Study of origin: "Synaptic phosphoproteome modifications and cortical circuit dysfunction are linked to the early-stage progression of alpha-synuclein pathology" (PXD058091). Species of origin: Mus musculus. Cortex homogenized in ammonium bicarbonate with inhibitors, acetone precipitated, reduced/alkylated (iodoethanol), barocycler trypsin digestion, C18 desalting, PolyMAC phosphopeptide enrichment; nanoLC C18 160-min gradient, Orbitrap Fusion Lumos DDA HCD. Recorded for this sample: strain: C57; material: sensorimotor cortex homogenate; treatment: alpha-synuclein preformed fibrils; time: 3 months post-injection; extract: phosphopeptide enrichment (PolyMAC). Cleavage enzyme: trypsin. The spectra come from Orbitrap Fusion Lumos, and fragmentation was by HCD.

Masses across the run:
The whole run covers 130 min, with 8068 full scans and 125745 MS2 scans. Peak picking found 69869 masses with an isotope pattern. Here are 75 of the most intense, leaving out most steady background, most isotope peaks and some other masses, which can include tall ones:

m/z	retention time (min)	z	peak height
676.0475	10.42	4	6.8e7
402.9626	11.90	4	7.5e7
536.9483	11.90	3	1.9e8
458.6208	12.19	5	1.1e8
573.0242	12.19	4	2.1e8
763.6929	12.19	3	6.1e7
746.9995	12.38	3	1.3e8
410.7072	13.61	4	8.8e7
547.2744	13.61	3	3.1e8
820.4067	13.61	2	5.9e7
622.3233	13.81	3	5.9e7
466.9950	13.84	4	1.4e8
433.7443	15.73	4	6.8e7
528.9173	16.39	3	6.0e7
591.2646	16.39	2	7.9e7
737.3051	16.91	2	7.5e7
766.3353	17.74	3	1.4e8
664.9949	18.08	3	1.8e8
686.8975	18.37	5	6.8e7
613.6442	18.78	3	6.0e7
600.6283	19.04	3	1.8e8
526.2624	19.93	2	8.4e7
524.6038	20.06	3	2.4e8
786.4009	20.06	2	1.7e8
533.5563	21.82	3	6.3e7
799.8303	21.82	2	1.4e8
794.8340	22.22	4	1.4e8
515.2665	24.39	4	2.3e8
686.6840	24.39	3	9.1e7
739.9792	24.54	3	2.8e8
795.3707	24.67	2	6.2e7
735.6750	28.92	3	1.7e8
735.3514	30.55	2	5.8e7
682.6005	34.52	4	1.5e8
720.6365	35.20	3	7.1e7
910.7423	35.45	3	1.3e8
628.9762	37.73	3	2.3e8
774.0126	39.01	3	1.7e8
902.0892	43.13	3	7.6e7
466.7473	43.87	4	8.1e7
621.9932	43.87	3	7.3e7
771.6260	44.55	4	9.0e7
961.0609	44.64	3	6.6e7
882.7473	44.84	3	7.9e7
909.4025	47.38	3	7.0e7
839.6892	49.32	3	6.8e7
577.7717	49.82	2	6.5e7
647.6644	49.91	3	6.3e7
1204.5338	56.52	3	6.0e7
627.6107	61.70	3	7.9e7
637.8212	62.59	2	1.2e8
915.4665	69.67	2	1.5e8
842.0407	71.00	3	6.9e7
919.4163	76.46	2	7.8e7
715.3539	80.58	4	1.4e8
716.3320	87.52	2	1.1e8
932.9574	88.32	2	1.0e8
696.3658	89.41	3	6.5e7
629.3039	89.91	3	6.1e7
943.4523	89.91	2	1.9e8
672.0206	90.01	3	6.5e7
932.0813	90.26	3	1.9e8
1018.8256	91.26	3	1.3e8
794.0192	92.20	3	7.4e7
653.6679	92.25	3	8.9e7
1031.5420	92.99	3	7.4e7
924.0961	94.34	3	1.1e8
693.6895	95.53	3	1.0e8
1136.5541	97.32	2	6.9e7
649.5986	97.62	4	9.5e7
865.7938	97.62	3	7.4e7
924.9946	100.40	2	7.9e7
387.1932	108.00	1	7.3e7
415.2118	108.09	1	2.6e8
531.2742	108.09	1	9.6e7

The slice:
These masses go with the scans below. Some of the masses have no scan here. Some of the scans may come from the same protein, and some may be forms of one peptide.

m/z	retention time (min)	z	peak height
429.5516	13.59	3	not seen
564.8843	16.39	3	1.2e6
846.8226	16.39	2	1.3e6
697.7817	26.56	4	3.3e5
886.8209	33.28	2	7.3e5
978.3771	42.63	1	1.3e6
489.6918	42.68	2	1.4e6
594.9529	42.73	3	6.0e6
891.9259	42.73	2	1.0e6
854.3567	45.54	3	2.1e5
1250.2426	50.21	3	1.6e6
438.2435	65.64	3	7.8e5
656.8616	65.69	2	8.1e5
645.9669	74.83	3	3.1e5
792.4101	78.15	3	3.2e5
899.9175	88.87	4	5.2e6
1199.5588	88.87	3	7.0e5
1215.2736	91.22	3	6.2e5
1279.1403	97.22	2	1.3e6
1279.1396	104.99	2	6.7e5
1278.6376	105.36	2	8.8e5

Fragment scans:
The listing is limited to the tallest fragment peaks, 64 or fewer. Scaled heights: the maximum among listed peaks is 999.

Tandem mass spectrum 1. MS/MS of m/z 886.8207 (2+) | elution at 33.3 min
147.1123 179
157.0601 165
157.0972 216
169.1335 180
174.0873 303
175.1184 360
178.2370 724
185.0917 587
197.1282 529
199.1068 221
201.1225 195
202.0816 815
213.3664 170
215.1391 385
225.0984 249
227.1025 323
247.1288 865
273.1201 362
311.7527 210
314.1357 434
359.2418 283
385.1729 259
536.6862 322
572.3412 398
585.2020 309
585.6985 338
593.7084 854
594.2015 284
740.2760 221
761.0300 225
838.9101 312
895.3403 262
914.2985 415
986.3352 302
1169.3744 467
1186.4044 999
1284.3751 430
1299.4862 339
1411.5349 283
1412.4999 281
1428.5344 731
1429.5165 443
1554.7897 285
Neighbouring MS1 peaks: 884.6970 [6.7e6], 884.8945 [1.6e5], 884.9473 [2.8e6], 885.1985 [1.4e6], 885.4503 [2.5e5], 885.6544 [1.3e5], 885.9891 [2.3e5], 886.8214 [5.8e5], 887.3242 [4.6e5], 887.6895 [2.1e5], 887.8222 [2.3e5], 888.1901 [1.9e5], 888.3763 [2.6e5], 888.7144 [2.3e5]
Annotated peaks:
a2 174.0873
b2 202.0816
y2 247.1288
b3 273.1201
b11-98(2+) 593.7084
b7-98 740.2760
b10 1169.3744
b11-98 1186.4044
b11 1284.3751
b12-98 1299.4862
b13-98 1428.5344
Possible identities:
1) NSATC(+57.02)HS(+79.97)EDSDLEID (confidence 0.50)
2) NSAT(+79.97)C(+57.02)HSEDSDLEID (confidence 0.40)
3) NSATC(+57.02)HSEDS(+79.97)DLEID (confidence 0.05)
These differ only in where the modification sits.

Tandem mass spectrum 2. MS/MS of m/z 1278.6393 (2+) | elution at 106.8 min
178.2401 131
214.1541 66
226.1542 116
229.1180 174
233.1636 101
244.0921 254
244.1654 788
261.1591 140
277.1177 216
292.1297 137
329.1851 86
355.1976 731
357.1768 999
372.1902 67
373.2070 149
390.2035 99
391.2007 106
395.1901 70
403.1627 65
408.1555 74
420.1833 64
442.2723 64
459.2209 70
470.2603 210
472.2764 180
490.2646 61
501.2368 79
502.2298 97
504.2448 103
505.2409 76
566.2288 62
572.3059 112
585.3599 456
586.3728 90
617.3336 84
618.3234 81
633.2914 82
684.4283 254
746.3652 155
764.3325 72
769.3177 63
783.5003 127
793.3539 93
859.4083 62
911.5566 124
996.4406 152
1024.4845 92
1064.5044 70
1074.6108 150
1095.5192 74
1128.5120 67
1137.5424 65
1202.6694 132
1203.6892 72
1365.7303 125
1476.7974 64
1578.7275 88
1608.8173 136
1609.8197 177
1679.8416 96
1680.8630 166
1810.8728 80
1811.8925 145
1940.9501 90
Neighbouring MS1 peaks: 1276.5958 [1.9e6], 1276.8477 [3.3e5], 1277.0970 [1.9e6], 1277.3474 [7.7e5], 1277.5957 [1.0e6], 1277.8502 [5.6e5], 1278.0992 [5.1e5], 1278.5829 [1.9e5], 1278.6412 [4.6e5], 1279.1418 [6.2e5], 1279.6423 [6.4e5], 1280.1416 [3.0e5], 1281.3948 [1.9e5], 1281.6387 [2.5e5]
Annotated peaks:
y2-18 226.1542
b2 229.1180
internal LF-28 233.1636
internal DQ 244.0921
y2 244.1654
internal LF 261.1591
internal FE 277.1177
internal QY 292.1297
a3 329.1851
y3-18 355.1976
b3 357.1768
internal LFE-18 372.1902
y3 373.2070
internal LFE 390.2035
internal FEM 408.1555
b4 470.2603
y4 472.2764
internal YQVV 490.2646
internal DQLF 504.2448
y5 585.3599
b5 617.3336
y6 684.4283
b6 746.3652
y7 783.5003
b7-18 859.4083
y8 911.5566
y9 1074.6108
y10 1202.6694
y11 1365.7303
y12-17 1476.7974
y13 1608.8173
y13 13C 1609.8197
y14 1679.8416
y15 1810.8728
Possible identities:
1) LDQLFEMADQYQYQVVLVEPK (confidence 0.99)

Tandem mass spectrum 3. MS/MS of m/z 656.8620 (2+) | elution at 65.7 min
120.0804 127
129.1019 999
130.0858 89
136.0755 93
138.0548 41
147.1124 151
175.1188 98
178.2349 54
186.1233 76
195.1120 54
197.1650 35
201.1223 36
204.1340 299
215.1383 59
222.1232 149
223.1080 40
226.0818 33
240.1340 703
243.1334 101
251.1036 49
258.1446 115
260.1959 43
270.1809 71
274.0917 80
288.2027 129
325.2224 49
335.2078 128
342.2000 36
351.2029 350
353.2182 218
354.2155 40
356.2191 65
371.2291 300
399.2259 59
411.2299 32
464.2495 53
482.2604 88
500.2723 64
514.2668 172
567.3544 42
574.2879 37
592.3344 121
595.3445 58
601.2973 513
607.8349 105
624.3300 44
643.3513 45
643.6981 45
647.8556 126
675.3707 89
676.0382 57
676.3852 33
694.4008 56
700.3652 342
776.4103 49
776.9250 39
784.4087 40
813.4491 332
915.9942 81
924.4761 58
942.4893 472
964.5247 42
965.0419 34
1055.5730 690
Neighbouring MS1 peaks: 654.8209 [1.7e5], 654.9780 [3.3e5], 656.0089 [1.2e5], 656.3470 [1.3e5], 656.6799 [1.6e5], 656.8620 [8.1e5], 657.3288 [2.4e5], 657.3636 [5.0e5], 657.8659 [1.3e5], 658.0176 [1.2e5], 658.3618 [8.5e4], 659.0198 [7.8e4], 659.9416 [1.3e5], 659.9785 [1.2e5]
Annotated peaks:
imm. F 120.0804
y1-18 129.1019
y1-17 130.0858
imm. Y 136.0755
y1 147.1124
y2-18 186.1233
y2 204.1340
internal LE-28 215.1383
internal SY-28 223.1080
b2-18 240.1340
internal LE 243.1334
internal SY 251.1036
b2 258.1446
internal ELV 342.2000
y3 351.2029
b3-18 353.2182
internal LEL 356.2191
b3 371.2291
b4-18 482.2604
b4 500.2723
y4 514.2668
y10(2+) 592.3344
b5-18 595.3445
y5 601.2973
precursor-18(2+) 647.8556
y6 700.3652
y7 813.4491
y8-18 924.4761
y8 942.4893
y9 1055.5730
Possible identities:
1) EKLELVSYFGK (confidence 0.99)

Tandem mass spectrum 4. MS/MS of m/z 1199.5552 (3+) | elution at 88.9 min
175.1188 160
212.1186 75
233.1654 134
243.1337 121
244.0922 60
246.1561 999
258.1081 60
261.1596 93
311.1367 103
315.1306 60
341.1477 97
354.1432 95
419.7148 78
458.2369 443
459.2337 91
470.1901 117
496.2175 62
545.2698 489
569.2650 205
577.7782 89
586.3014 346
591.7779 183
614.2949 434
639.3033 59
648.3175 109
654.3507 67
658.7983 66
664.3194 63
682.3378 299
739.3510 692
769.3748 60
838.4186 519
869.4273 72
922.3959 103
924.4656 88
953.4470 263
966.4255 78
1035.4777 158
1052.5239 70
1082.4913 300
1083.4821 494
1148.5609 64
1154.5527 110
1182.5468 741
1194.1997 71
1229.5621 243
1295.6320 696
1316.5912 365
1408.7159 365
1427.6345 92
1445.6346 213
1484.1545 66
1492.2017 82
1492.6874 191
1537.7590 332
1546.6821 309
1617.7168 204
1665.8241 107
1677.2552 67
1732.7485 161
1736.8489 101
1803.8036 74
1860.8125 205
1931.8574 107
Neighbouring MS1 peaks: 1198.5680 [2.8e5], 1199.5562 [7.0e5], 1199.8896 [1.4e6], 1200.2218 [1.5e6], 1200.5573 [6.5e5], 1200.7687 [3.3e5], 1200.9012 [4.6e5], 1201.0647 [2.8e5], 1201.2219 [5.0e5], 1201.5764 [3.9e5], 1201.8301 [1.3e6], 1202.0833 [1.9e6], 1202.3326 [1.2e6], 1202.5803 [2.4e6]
Annotated peaks:
y1 175.1188
a2 233.1654
internal LE 243.1337
internal GGE 244.0922
y2 246.1561
internal EQ 258.1081
b2 261.1596
internal AGAD 315.1306
internal PGGE 341.1477
internal SEH 354.1432
y8(2+) 419.7148
y4 458.2369
internal PGGEE 470.1901
y5 545.2698
a5 586.3014
b11(2+) 591.7779
b5 614.2949
b12(2+) 648.3175
y12(2+) 658.7983
y6-18 664.3194
y7 739.3510
b14(2+) 769.3748
y8 838.4186
y18-17(2+) 922.3959
y9 953.4470
y19(2+) 966.4255
y10 1082.4913
b10 1083.4821
a11 1154.5527
b11 1182.5468
y11 1229.5621
b12 1295.6320
y12 1316.5912
b13 1408.7159
y13-18 1427.6345
y13 1445.6346
y29(2+) 1492.2017
b14 1537.7590
y14 1546.6821
y15 1617.7168
b15 1665.8241
y16 1732.7485
b16 1736.8489
y18 1860.8125
y19 1931.8574
Possible identities:
1) FLSEHPGGEEVLLEQAGADATESFEDVGHSPDAR (confidence 0.99)

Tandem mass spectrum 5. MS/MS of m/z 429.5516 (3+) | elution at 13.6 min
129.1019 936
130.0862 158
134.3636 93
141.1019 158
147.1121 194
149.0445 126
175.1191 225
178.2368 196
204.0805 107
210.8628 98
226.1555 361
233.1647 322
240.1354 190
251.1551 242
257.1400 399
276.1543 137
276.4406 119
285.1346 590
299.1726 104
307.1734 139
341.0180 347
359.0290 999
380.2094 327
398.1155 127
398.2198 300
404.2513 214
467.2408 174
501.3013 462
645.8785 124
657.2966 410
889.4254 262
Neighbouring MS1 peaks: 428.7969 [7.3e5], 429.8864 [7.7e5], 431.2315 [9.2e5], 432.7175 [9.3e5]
Annotated peaks:
y1-18 129.1019
y1-17 130.0862
y1 147.1121
internal PK 226.1555
y4(2+) 251.1551
a2 257.1400
y2 276.1543
b2 285.1346
b3-18 380.2094
b3 398.2198
y3 404.2513
b4-18 467.2408
y4 501.3013
b6 657.2966
y8 889.4254
Possible identities:
1) HFISGDEPKEK (confidence 0.99)

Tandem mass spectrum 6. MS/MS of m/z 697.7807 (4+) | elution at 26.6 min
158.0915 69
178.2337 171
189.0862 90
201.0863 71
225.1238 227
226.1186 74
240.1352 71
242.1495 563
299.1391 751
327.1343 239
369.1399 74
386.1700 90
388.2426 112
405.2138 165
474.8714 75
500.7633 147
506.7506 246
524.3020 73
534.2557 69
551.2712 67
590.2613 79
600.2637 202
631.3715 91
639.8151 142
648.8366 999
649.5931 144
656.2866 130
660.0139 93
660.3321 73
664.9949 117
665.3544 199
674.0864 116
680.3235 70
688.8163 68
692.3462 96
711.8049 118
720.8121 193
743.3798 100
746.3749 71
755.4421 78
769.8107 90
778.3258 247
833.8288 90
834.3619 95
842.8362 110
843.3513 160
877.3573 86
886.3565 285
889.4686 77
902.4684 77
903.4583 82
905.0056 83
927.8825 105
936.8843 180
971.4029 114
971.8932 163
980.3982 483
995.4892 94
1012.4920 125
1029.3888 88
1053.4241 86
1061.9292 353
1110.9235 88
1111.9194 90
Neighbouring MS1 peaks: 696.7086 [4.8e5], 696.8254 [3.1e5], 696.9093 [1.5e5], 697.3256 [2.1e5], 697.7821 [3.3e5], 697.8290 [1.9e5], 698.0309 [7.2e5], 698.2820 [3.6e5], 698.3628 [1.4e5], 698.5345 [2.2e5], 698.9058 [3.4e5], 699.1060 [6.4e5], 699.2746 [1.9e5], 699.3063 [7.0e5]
Annotated peaks:
y1-17 158.0915
b2-17 225.1238
b2 242.1495
y3 388.2426
b3 405.2138
y8(2+) 506.7506
y5 631.3715
y11-98(2+) 656.2866
y12-98(2+) 720.8121
y13-98(2+) 778.3258
y14-98(2+) 842.8362
y15-98(2+) 886.3565
y16-98(2+) 936.8843
y17-98(2+) 980.3982
y8 1012.4920
y17(2+) 1029.3888
y18-98(2+) 1061.9292
y18(2+) 1110.9235
Possible identities:
1) LQYYYSTSEDEDS(+79.97)DHEDKDRGR (confidence 0.99)

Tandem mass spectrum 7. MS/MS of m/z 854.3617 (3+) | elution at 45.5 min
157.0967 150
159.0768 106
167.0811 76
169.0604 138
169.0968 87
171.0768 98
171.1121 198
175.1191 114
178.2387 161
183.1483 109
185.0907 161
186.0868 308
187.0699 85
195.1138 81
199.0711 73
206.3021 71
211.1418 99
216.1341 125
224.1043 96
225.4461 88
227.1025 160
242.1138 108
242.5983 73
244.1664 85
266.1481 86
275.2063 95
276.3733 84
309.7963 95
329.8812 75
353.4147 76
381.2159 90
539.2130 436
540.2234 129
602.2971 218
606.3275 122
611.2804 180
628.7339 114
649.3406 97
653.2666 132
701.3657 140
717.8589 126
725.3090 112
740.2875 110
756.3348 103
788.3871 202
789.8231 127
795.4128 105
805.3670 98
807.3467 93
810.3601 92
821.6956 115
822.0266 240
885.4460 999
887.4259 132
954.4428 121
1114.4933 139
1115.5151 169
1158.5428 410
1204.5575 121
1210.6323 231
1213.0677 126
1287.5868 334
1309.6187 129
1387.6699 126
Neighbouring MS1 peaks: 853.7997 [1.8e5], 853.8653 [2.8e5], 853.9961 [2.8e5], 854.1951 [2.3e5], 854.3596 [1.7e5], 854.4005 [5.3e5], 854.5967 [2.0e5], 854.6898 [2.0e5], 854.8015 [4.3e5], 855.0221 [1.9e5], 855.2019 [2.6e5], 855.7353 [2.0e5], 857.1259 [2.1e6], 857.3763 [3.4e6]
Annotated peaks:
y1 175.1191
b11-98(2+) 539.2130
y4 602.2971
b12-18(2+) 628.7339
b13-98(2+) 653.2666
y5 701.3657
y6 788.3871
b16-98(2+) 789.8231
precursor-98(3+) 821.6956
precursor-98(3+) 13C 822.0266
y7 885.4460
y10 1158.5428
y11 1287.5868
Possible identities:
1) AT(+79.97)PEAS(+79.97)GSGEKVEGSEPSVTYYR (confidence 0.50)
2) AT(+79.97)PEASGS(+79.97)GEKVEGSEPSVTYYR (confidence 0.25)
3) ATPEAS(+79.97)GS(+79.97)GEKVEGSEPSVTYYR (confidence 0.15)
These differ only in where the modification sits.

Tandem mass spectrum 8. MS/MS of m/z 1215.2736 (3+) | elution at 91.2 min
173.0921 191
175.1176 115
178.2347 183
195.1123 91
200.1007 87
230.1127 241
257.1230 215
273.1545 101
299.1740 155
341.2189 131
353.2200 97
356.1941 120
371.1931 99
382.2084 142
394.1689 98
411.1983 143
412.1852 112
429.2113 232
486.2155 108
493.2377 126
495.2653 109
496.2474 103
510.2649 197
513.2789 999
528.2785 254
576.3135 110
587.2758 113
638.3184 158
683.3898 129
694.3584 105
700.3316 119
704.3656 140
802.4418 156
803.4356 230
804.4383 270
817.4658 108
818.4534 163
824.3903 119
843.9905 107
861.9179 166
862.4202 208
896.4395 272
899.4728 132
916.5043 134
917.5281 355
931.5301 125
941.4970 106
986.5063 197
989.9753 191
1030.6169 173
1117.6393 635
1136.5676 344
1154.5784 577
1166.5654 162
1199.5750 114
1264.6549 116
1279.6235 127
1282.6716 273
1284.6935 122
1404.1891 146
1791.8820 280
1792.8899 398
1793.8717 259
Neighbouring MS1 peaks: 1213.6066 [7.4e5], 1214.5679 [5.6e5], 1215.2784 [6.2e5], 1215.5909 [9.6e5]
Annotated peaks:
b2 173.0921
y1 175.1176
internal PP 195.1123
y4-17(2+) 200.1007
b3 230.1127
internal GAQ 257.1230
internal AQV 299.1740
internal GAQV 356.1941
internal QEL 371.1931
b5-18 411.1983
b5-17 412.1852
b5 429.2113
y5-18 495.2653
y5-17 496.2474
b6-18 510.2649
y5 513.2789
b6 528.2785
y7 683.3898
y18-98(2+) 896.4395
y9 899.4728
y12-18 1136.5676
y12 1154.5784
y13-18 1264.6549
y13 1282.6716
y18-98 1791.8820
y18-98 13C 1792.8899
Possible identities:
1) TAGAQVVLTDQELQLWPS(+79.97)DLDKPSASEGLPPGSR via the M+1 peak (confidence 0.85)

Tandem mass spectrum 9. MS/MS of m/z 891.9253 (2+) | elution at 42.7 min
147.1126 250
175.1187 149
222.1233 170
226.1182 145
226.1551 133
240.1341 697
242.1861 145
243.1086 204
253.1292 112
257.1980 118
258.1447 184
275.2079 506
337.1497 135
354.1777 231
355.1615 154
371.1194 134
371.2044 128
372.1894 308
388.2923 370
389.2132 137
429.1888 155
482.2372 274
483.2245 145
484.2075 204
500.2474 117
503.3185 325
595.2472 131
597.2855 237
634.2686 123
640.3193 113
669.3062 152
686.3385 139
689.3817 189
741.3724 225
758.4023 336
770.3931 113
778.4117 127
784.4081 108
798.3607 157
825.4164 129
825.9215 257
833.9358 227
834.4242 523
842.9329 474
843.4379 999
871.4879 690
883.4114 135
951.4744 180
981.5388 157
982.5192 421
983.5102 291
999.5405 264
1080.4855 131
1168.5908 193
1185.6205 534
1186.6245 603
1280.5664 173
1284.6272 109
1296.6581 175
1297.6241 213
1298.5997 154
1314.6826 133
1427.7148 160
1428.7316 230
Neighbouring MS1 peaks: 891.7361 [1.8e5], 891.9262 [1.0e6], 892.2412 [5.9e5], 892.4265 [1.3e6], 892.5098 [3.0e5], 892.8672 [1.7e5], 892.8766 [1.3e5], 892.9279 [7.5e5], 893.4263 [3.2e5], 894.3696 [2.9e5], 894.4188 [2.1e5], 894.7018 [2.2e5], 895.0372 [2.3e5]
Annotated peaks:
y1 147.1126
b2-18 240.1341
internal LK 242.1861
internal NQ 243.1086
y2-18 257.1980
b2 258.1447
y2 275.2079
b3-18 354.1777
b3-17 355.1615
internal KNQ 371.2044
b3 372.1894
y3 388.2923
internal NQW 429.1888
b4-18 482.2372
b4-17 483.2245
b4 500.2474
y4 503.3185
b5-17 669.3062
y6 689.3817
y7-98 758.4023
y13-98(2+) 778.4117
precursor-98(2+) 842.9329
y8-98 871.4879
precursor-17(2+) 883.4114
y9-98 999.5405
y9-17 1080.4855
y10-98 1185.6205
y10-98 13C 1186.6245
y12-98 1427.7148
Possible identities:
1) EKNQWQLS(+79.97)ADDLKK (confidence 0.99)

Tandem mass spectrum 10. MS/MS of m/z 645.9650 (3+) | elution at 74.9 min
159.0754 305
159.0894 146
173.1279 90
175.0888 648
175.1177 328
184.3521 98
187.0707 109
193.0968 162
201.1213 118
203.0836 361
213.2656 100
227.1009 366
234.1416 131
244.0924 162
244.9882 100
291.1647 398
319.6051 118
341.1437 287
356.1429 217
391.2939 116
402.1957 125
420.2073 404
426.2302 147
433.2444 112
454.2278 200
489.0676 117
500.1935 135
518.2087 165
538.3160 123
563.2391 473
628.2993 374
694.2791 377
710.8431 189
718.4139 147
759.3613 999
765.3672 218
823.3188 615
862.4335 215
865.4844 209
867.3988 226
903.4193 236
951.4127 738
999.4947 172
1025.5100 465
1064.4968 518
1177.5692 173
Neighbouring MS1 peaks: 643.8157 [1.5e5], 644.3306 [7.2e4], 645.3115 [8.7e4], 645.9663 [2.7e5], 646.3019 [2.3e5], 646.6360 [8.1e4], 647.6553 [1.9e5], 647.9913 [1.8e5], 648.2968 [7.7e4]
Annotated peaks:
a2 175.0888
y1 175.1177
b2 203.0836
internal PE 227.1009
internal EN 244.0924
internal PEN 341.1437
internal PENI 454.2278
y4 563.2391
y5 694.2791
y12(2+) 759.3613
y6 823.3188
y14(2+) 867.3988
y7 951.4127
y8 1064.4968
Possible identities:
1) MATDPENIIKEMPMC(+57.02)R (confidence 0.99)

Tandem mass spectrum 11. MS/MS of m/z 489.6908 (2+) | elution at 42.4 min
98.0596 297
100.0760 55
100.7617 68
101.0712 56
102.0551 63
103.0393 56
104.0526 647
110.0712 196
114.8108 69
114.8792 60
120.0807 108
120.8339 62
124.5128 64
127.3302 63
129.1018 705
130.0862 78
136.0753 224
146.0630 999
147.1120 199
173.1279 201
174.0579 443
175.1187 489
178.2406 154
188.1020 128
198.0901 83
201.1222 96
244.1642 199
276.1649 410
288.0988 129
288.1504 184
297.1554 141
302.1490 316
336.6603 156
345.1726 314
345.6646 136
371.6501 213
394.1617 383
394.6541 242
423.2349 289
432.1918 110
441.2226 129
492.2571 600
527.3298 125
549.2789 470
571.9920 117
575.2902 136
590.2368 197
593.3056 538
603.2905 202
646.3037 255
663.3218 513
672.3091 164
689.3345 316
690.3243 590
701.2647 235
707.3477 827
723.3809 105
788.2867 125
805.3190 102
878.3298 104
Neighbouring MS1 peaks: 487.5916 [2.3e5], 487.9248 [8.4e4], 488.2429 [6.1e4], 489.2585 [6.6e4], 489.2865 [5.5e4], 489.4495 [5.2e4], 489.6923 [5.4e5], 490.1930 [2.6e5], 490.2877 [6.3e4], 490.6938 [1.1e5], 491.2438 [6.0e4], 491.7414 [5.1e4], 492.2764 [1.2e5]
Annotated peaks:
imm. M 104.0526
imm. F 120.0807
a1 146.0630
b1 174.0579
y1 175.1187
y2 276.1649
b2 288.0988
y5-98(2+) 297.1554
y6-18(2+) 394.1617
y6-17(2+) 394.6541
y3 423.2349
y4-98 492.2571
y4 590.2368
y5-98 593.3056
y6-98 707.3477
y6-17 788.2867
y6 805.3190
Possible identities:
1) (+42.01)-MNTS(+79.97)FTR (confidence 0.90)

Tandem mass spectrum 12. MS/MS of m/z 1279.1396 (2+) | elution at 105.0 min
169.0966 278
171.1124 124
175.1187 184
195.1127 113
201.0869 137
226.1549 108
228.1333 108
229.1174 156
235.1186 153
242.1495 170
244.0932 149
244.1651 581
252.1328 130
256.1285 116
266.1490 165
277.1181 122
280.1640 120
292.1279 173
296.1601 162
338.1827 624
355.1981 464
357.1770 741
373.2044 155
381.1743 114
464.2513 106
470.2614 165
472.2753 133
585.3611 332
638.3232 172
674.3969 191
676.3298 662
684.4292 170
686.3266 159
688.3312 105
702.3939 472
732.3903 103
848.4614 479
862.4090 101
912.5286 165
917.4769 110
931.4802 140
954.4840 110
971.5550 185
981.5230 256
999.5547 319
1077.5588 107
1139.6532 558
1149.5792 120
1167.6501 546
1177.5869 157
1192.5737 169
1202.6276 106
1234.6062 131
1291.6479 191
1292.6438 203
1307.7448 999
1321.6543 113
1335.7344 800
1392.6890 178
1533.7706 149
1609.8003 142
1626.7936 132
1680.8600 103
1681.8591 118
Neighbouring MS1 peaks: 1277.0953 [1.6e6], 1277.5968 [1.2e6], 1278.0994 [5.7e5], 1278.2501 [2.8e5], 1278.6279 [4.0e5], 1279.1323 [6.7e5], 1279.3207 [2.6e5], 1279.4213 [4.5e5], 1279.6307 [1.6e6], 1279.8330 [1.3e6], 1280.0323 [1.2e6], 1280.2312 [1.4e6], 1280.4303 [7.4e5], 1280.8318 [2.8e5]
Relative to scan 2, this peptide measures about 1.00 Da heavier. Recurring here: that scan's b2, b3, b4, y2, y3, y4, y5 and y6. Moved by the same mass: scan 2's y13 to 1609.8003, y14 to 1680.8600.
Annotated peaks:
y2-18 226.1549
b2 229.1174
y2 244.1651
y3-18 355.1981
b3 357.1770
y3 373.2044
b4 470.2614
y4 472.2753
y5 585.3611
y6 684.4292
y8 912.5286
y13 1609.8003
y14 1680.8600
y14 13C 1681.8591
Possible identities:
1) LDQLFEMADQYQYQ(+0.98)VVLVEPK (confidence 0.80)
2) LDQLFEMADQYQ(+0.98)YQVVLVEPK (confidence 0.05)
3) LDQLFEMADQ(+0.98)YQYQVVLVEPK (confidence 0.05)
These differ only in where the modification sits.

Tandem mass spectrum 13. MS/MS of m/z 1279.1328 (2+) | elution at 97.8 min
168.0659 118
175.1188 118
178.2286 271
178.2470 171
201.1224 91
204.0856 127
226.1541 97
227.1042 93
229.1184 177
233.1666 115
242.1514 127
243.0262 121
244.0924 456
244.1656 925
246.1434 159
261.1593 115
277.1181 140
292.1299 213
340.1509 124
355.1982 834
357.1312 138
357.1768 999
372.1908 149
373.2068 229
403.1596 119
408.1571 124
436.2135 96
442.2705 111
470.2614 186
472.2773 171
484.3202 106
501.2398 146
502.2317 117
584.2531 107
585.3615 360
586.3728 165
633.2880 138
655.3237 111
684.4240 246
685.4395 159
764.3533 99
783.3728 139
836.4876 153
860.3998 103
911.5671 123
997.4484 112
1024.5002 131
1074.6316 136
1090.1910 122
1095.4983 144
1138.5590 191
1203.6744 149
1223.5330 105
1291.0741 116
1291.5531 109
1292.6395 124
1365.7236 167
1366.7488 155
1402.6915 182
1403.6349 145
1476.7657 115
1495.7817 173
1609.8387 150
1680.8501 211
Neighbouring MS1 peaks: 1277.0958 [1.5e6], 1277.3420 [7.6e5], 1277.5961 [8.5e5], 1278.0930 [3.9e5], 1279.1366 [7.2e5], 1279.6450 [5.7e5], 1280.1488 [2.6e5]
Against scan 2, the neutral mass is about 0.99 Da heavier. Shared peaks include scan 2's b4, y2, y3, y4, y5, y6, y8 and y9. Moved by the same mass: scan 2's y10 to 1203.6744, y13 to 1609.8387, y14 to 1680.8501.
Annotated peaks:
a2 201.1224
y2-18 226.1541
internal EP 227.1042
b2 229.1184
internal LF-28 233.1666
internal QL 242.1514
internal DQ 244.0924
y2 244.1656
internal LF 261.1593
internal FE 277.1181
internal QY 292.1299
b3-17 340.1509
y3-18 355.1982
b3 357.1768
y3 373.2068
internal FEM 408.1571
b4 470.2614
y4 472.2773
y5 585.3615
y6 684.4240
b7-17 860.3998
y8 911.5671
y9 1074.6316
y10 1203.6744
y11 1366.7488
y12-18 1476.7657
y13 1609.8387
y14 1680.8501
Possible identities:
1) LDQLFEMADQYQ(+0.98)YQVVLVEPK (confidence 0.90)
2) LDQLFEMADQ(+0.98)YQYQVVLVEPK (confidence 0.05)
These differ only in where the modification sits.

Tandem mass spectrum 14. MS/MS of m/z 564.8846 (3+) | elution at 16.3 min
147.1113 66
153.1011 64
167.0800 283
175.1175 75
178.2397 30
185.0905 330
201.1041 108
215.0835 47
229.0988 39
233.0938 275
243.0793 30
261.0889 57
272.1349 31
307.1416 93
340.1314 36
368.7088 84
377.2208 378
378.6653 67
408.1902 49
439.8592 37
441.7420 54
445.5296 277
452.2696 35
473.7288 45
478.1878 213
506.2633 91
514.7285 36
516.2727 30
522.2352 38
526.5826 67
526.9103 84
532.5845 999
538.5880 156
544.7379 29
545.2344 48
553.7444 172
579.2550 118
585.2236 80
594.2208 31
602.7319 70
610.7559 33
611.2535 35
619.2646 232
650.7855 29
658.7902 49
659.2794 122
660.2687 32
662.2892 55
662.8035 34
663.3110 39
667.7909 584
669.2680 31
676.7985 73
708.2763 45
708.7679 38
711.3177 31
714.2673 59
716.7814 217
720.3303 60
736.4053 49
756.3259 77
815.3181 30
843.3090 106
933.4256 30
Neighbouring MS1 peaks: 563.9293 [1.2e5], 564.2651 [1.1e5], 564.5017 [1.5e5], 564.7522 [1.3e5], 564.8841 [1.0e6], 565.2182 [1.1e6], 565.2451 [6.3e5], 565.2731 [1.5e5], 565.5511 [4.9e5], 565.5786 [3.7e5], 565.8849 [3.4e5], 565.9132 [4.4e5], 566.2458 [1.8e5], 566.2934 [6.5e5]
Annotated peaks:
y1 147.1113
a2 233.0938
b2-18 243.0793
b2 261.0889
y2 307.1416
b3-18 340.1314
y3 408.1902
y8-98(2+) 473.7288
y11(3+) 478.1878
y4 522.2352
internal PMC(+57.02)R 545.2344
y9-98(2+) 553.7444
y5 579.2550
y9-17(2+) 594.2208
y9(2+) 602.7319
y10-98(2+) 619.2646
y6-98 662.2892
y11-98(2+) 667.7909
y11-17(2+) 708.2763
y11(2+) 716.7814
Possible identities:
1) EMPMC(+57.02)RQT(+79.97)GNTC(+57.02)K (confidence 0.99)

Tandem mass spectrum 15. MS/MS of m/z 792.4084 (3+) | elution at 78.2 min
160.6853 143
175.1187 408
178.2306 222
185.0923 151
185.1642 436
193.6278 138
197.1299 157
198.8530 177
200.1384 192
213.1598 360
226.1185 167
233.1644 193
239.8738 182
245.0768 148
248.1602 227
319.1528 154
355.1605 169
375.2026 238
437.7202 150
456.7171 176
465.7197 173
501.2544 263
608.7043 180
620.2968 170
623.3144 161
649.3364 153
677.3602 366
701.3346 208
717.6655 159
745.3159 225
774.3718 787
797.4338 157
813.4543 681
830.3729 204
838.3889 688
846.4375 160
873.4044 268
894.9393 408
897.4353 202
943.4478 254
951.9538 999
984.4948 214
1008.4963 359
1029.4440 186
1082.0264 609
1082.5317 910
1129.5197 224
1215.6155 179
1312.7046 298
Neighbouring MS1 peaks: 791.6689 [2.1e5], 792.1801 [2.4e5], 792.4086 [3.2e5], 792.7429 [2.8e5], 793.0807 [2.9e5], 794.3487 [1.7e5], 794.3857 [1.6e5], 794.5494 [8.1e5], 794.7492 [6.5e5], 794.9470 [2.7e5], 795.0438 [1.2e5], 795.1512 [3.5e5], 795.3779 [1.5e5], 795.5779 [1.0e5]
Annotated peaks:
y1 175.1187
a2 185.1642
b2 213.1598
internal FLN 375.2026
y13(2+) 774.3718
y14(2+) 838.3889
y15(2+) 894.9393
y16-17(2+) 943.4478
y16(2+) 951.9538
y17(2+) 1008.4963
y18(2+) 1082.0264
y18(2+) 13C 1082.5317
Possible identities:
1) LVFLNLQGNSLC(+57.02)QEEGIRER (confidence 0.90)

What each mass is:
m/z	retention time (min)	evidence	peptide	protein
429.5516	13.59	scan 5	HFISGDEPKEK	Cnp
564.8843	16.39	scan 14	EMPMC(+57.02)RQT(+79.97)GNTC(+57.02)K	Syp
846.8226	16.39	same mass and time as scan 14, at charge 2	EMPMC(+57.02)RQT(+79.97)GNTC(+57.02)K	Syp
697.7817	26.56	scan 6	LQYYYSTSEDEDS(+79.97)DHEDKDRGR	Pdcl
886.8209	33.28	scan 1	NSATC(+57.02)HS(+79.97)EDSDLEID (site uncertain)	Pdcl
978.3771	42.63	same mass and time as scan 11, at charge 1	(+42.01)-MNTS(+79.97)FTR	Cnp
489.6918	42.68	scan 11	(+42.01)-MNTS(+79.97)FTR	Cnp
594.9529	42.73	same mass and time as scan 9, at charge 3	EKNQWQLS(+79.97)ADDLKK	Cnp
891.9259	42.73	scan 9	EKNQWQLS(+79.97)ADDLKK	Cnp
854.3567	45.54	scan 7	AT(+79.97)PEAS(+79.97)GSGEKVEGSEPSVTYYR (site uncertain)	Cyb5b
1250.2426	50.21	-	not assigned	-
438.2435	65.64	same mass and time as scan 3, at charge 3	EKLELVSYFGK	Cnp
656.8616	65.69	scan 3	EKLELVSYFGK	Cnp
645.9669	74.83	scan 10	MATDPENIIKEMPMC(+57.02)R	Syp
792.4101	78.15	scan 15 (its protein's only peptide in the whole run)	LVFLNLQGNSLC(+57.02)QEEGIRER	Rabggta (rests on one peptide)
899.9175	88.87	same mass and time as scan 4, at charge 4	FLSEHPGGEEVLLEQAGADATESFEDVGHSPDAR	Cyb5b
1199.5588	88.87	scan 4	FLSEHPGGEEVLLEQAGADATESFEDVGHSPDAR	Cyb5b
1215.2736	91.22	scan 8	TAGAQVVLTDQELQLWPS(+79.97)DLDKPSASEGLPPGSR via the M+1 peak	Cnp
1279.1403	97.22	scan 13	LDQLFEMADQYQ(+0.98)YQVVLVEPK (site uncertain)	Cnp
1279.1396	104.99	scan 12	LDQLFEMADQYQYQ(+0.98)VVLVEPK (site uncertain)	Cnp
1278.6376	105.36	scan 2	LDQLFEMADQYQYQVVLVEPK	Cnp

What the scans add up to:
- Scans 1 and 6: 2 peptides of Phosducin-like protein (Pdcl, Q9DBX2). These scans cover residues 13-34 and 287-301 of its 301 residues.
- Scans 2, 3, 5, 8, 9, 11, 12 and 13: 6 peptides of 2',3'-cyclic-nucleotide 3'-phosphodiesterase (Cnp, P16330). These scans cover residues 1-7, 130-150, 162-175, 224-243 and 294-327 of its 420 residues.
- Scans 4 and 7: 2 peptides of Cytochrome b5 type B (Cyb5b, Q9CQX2). These scans cover residues 2-24 and 51-84 of its 146 residues.
- Scans 10 and 14: 2 peptides of Synaptophysin (Syp, Q62277). These scans cover residues 170-192 of its 314 residues.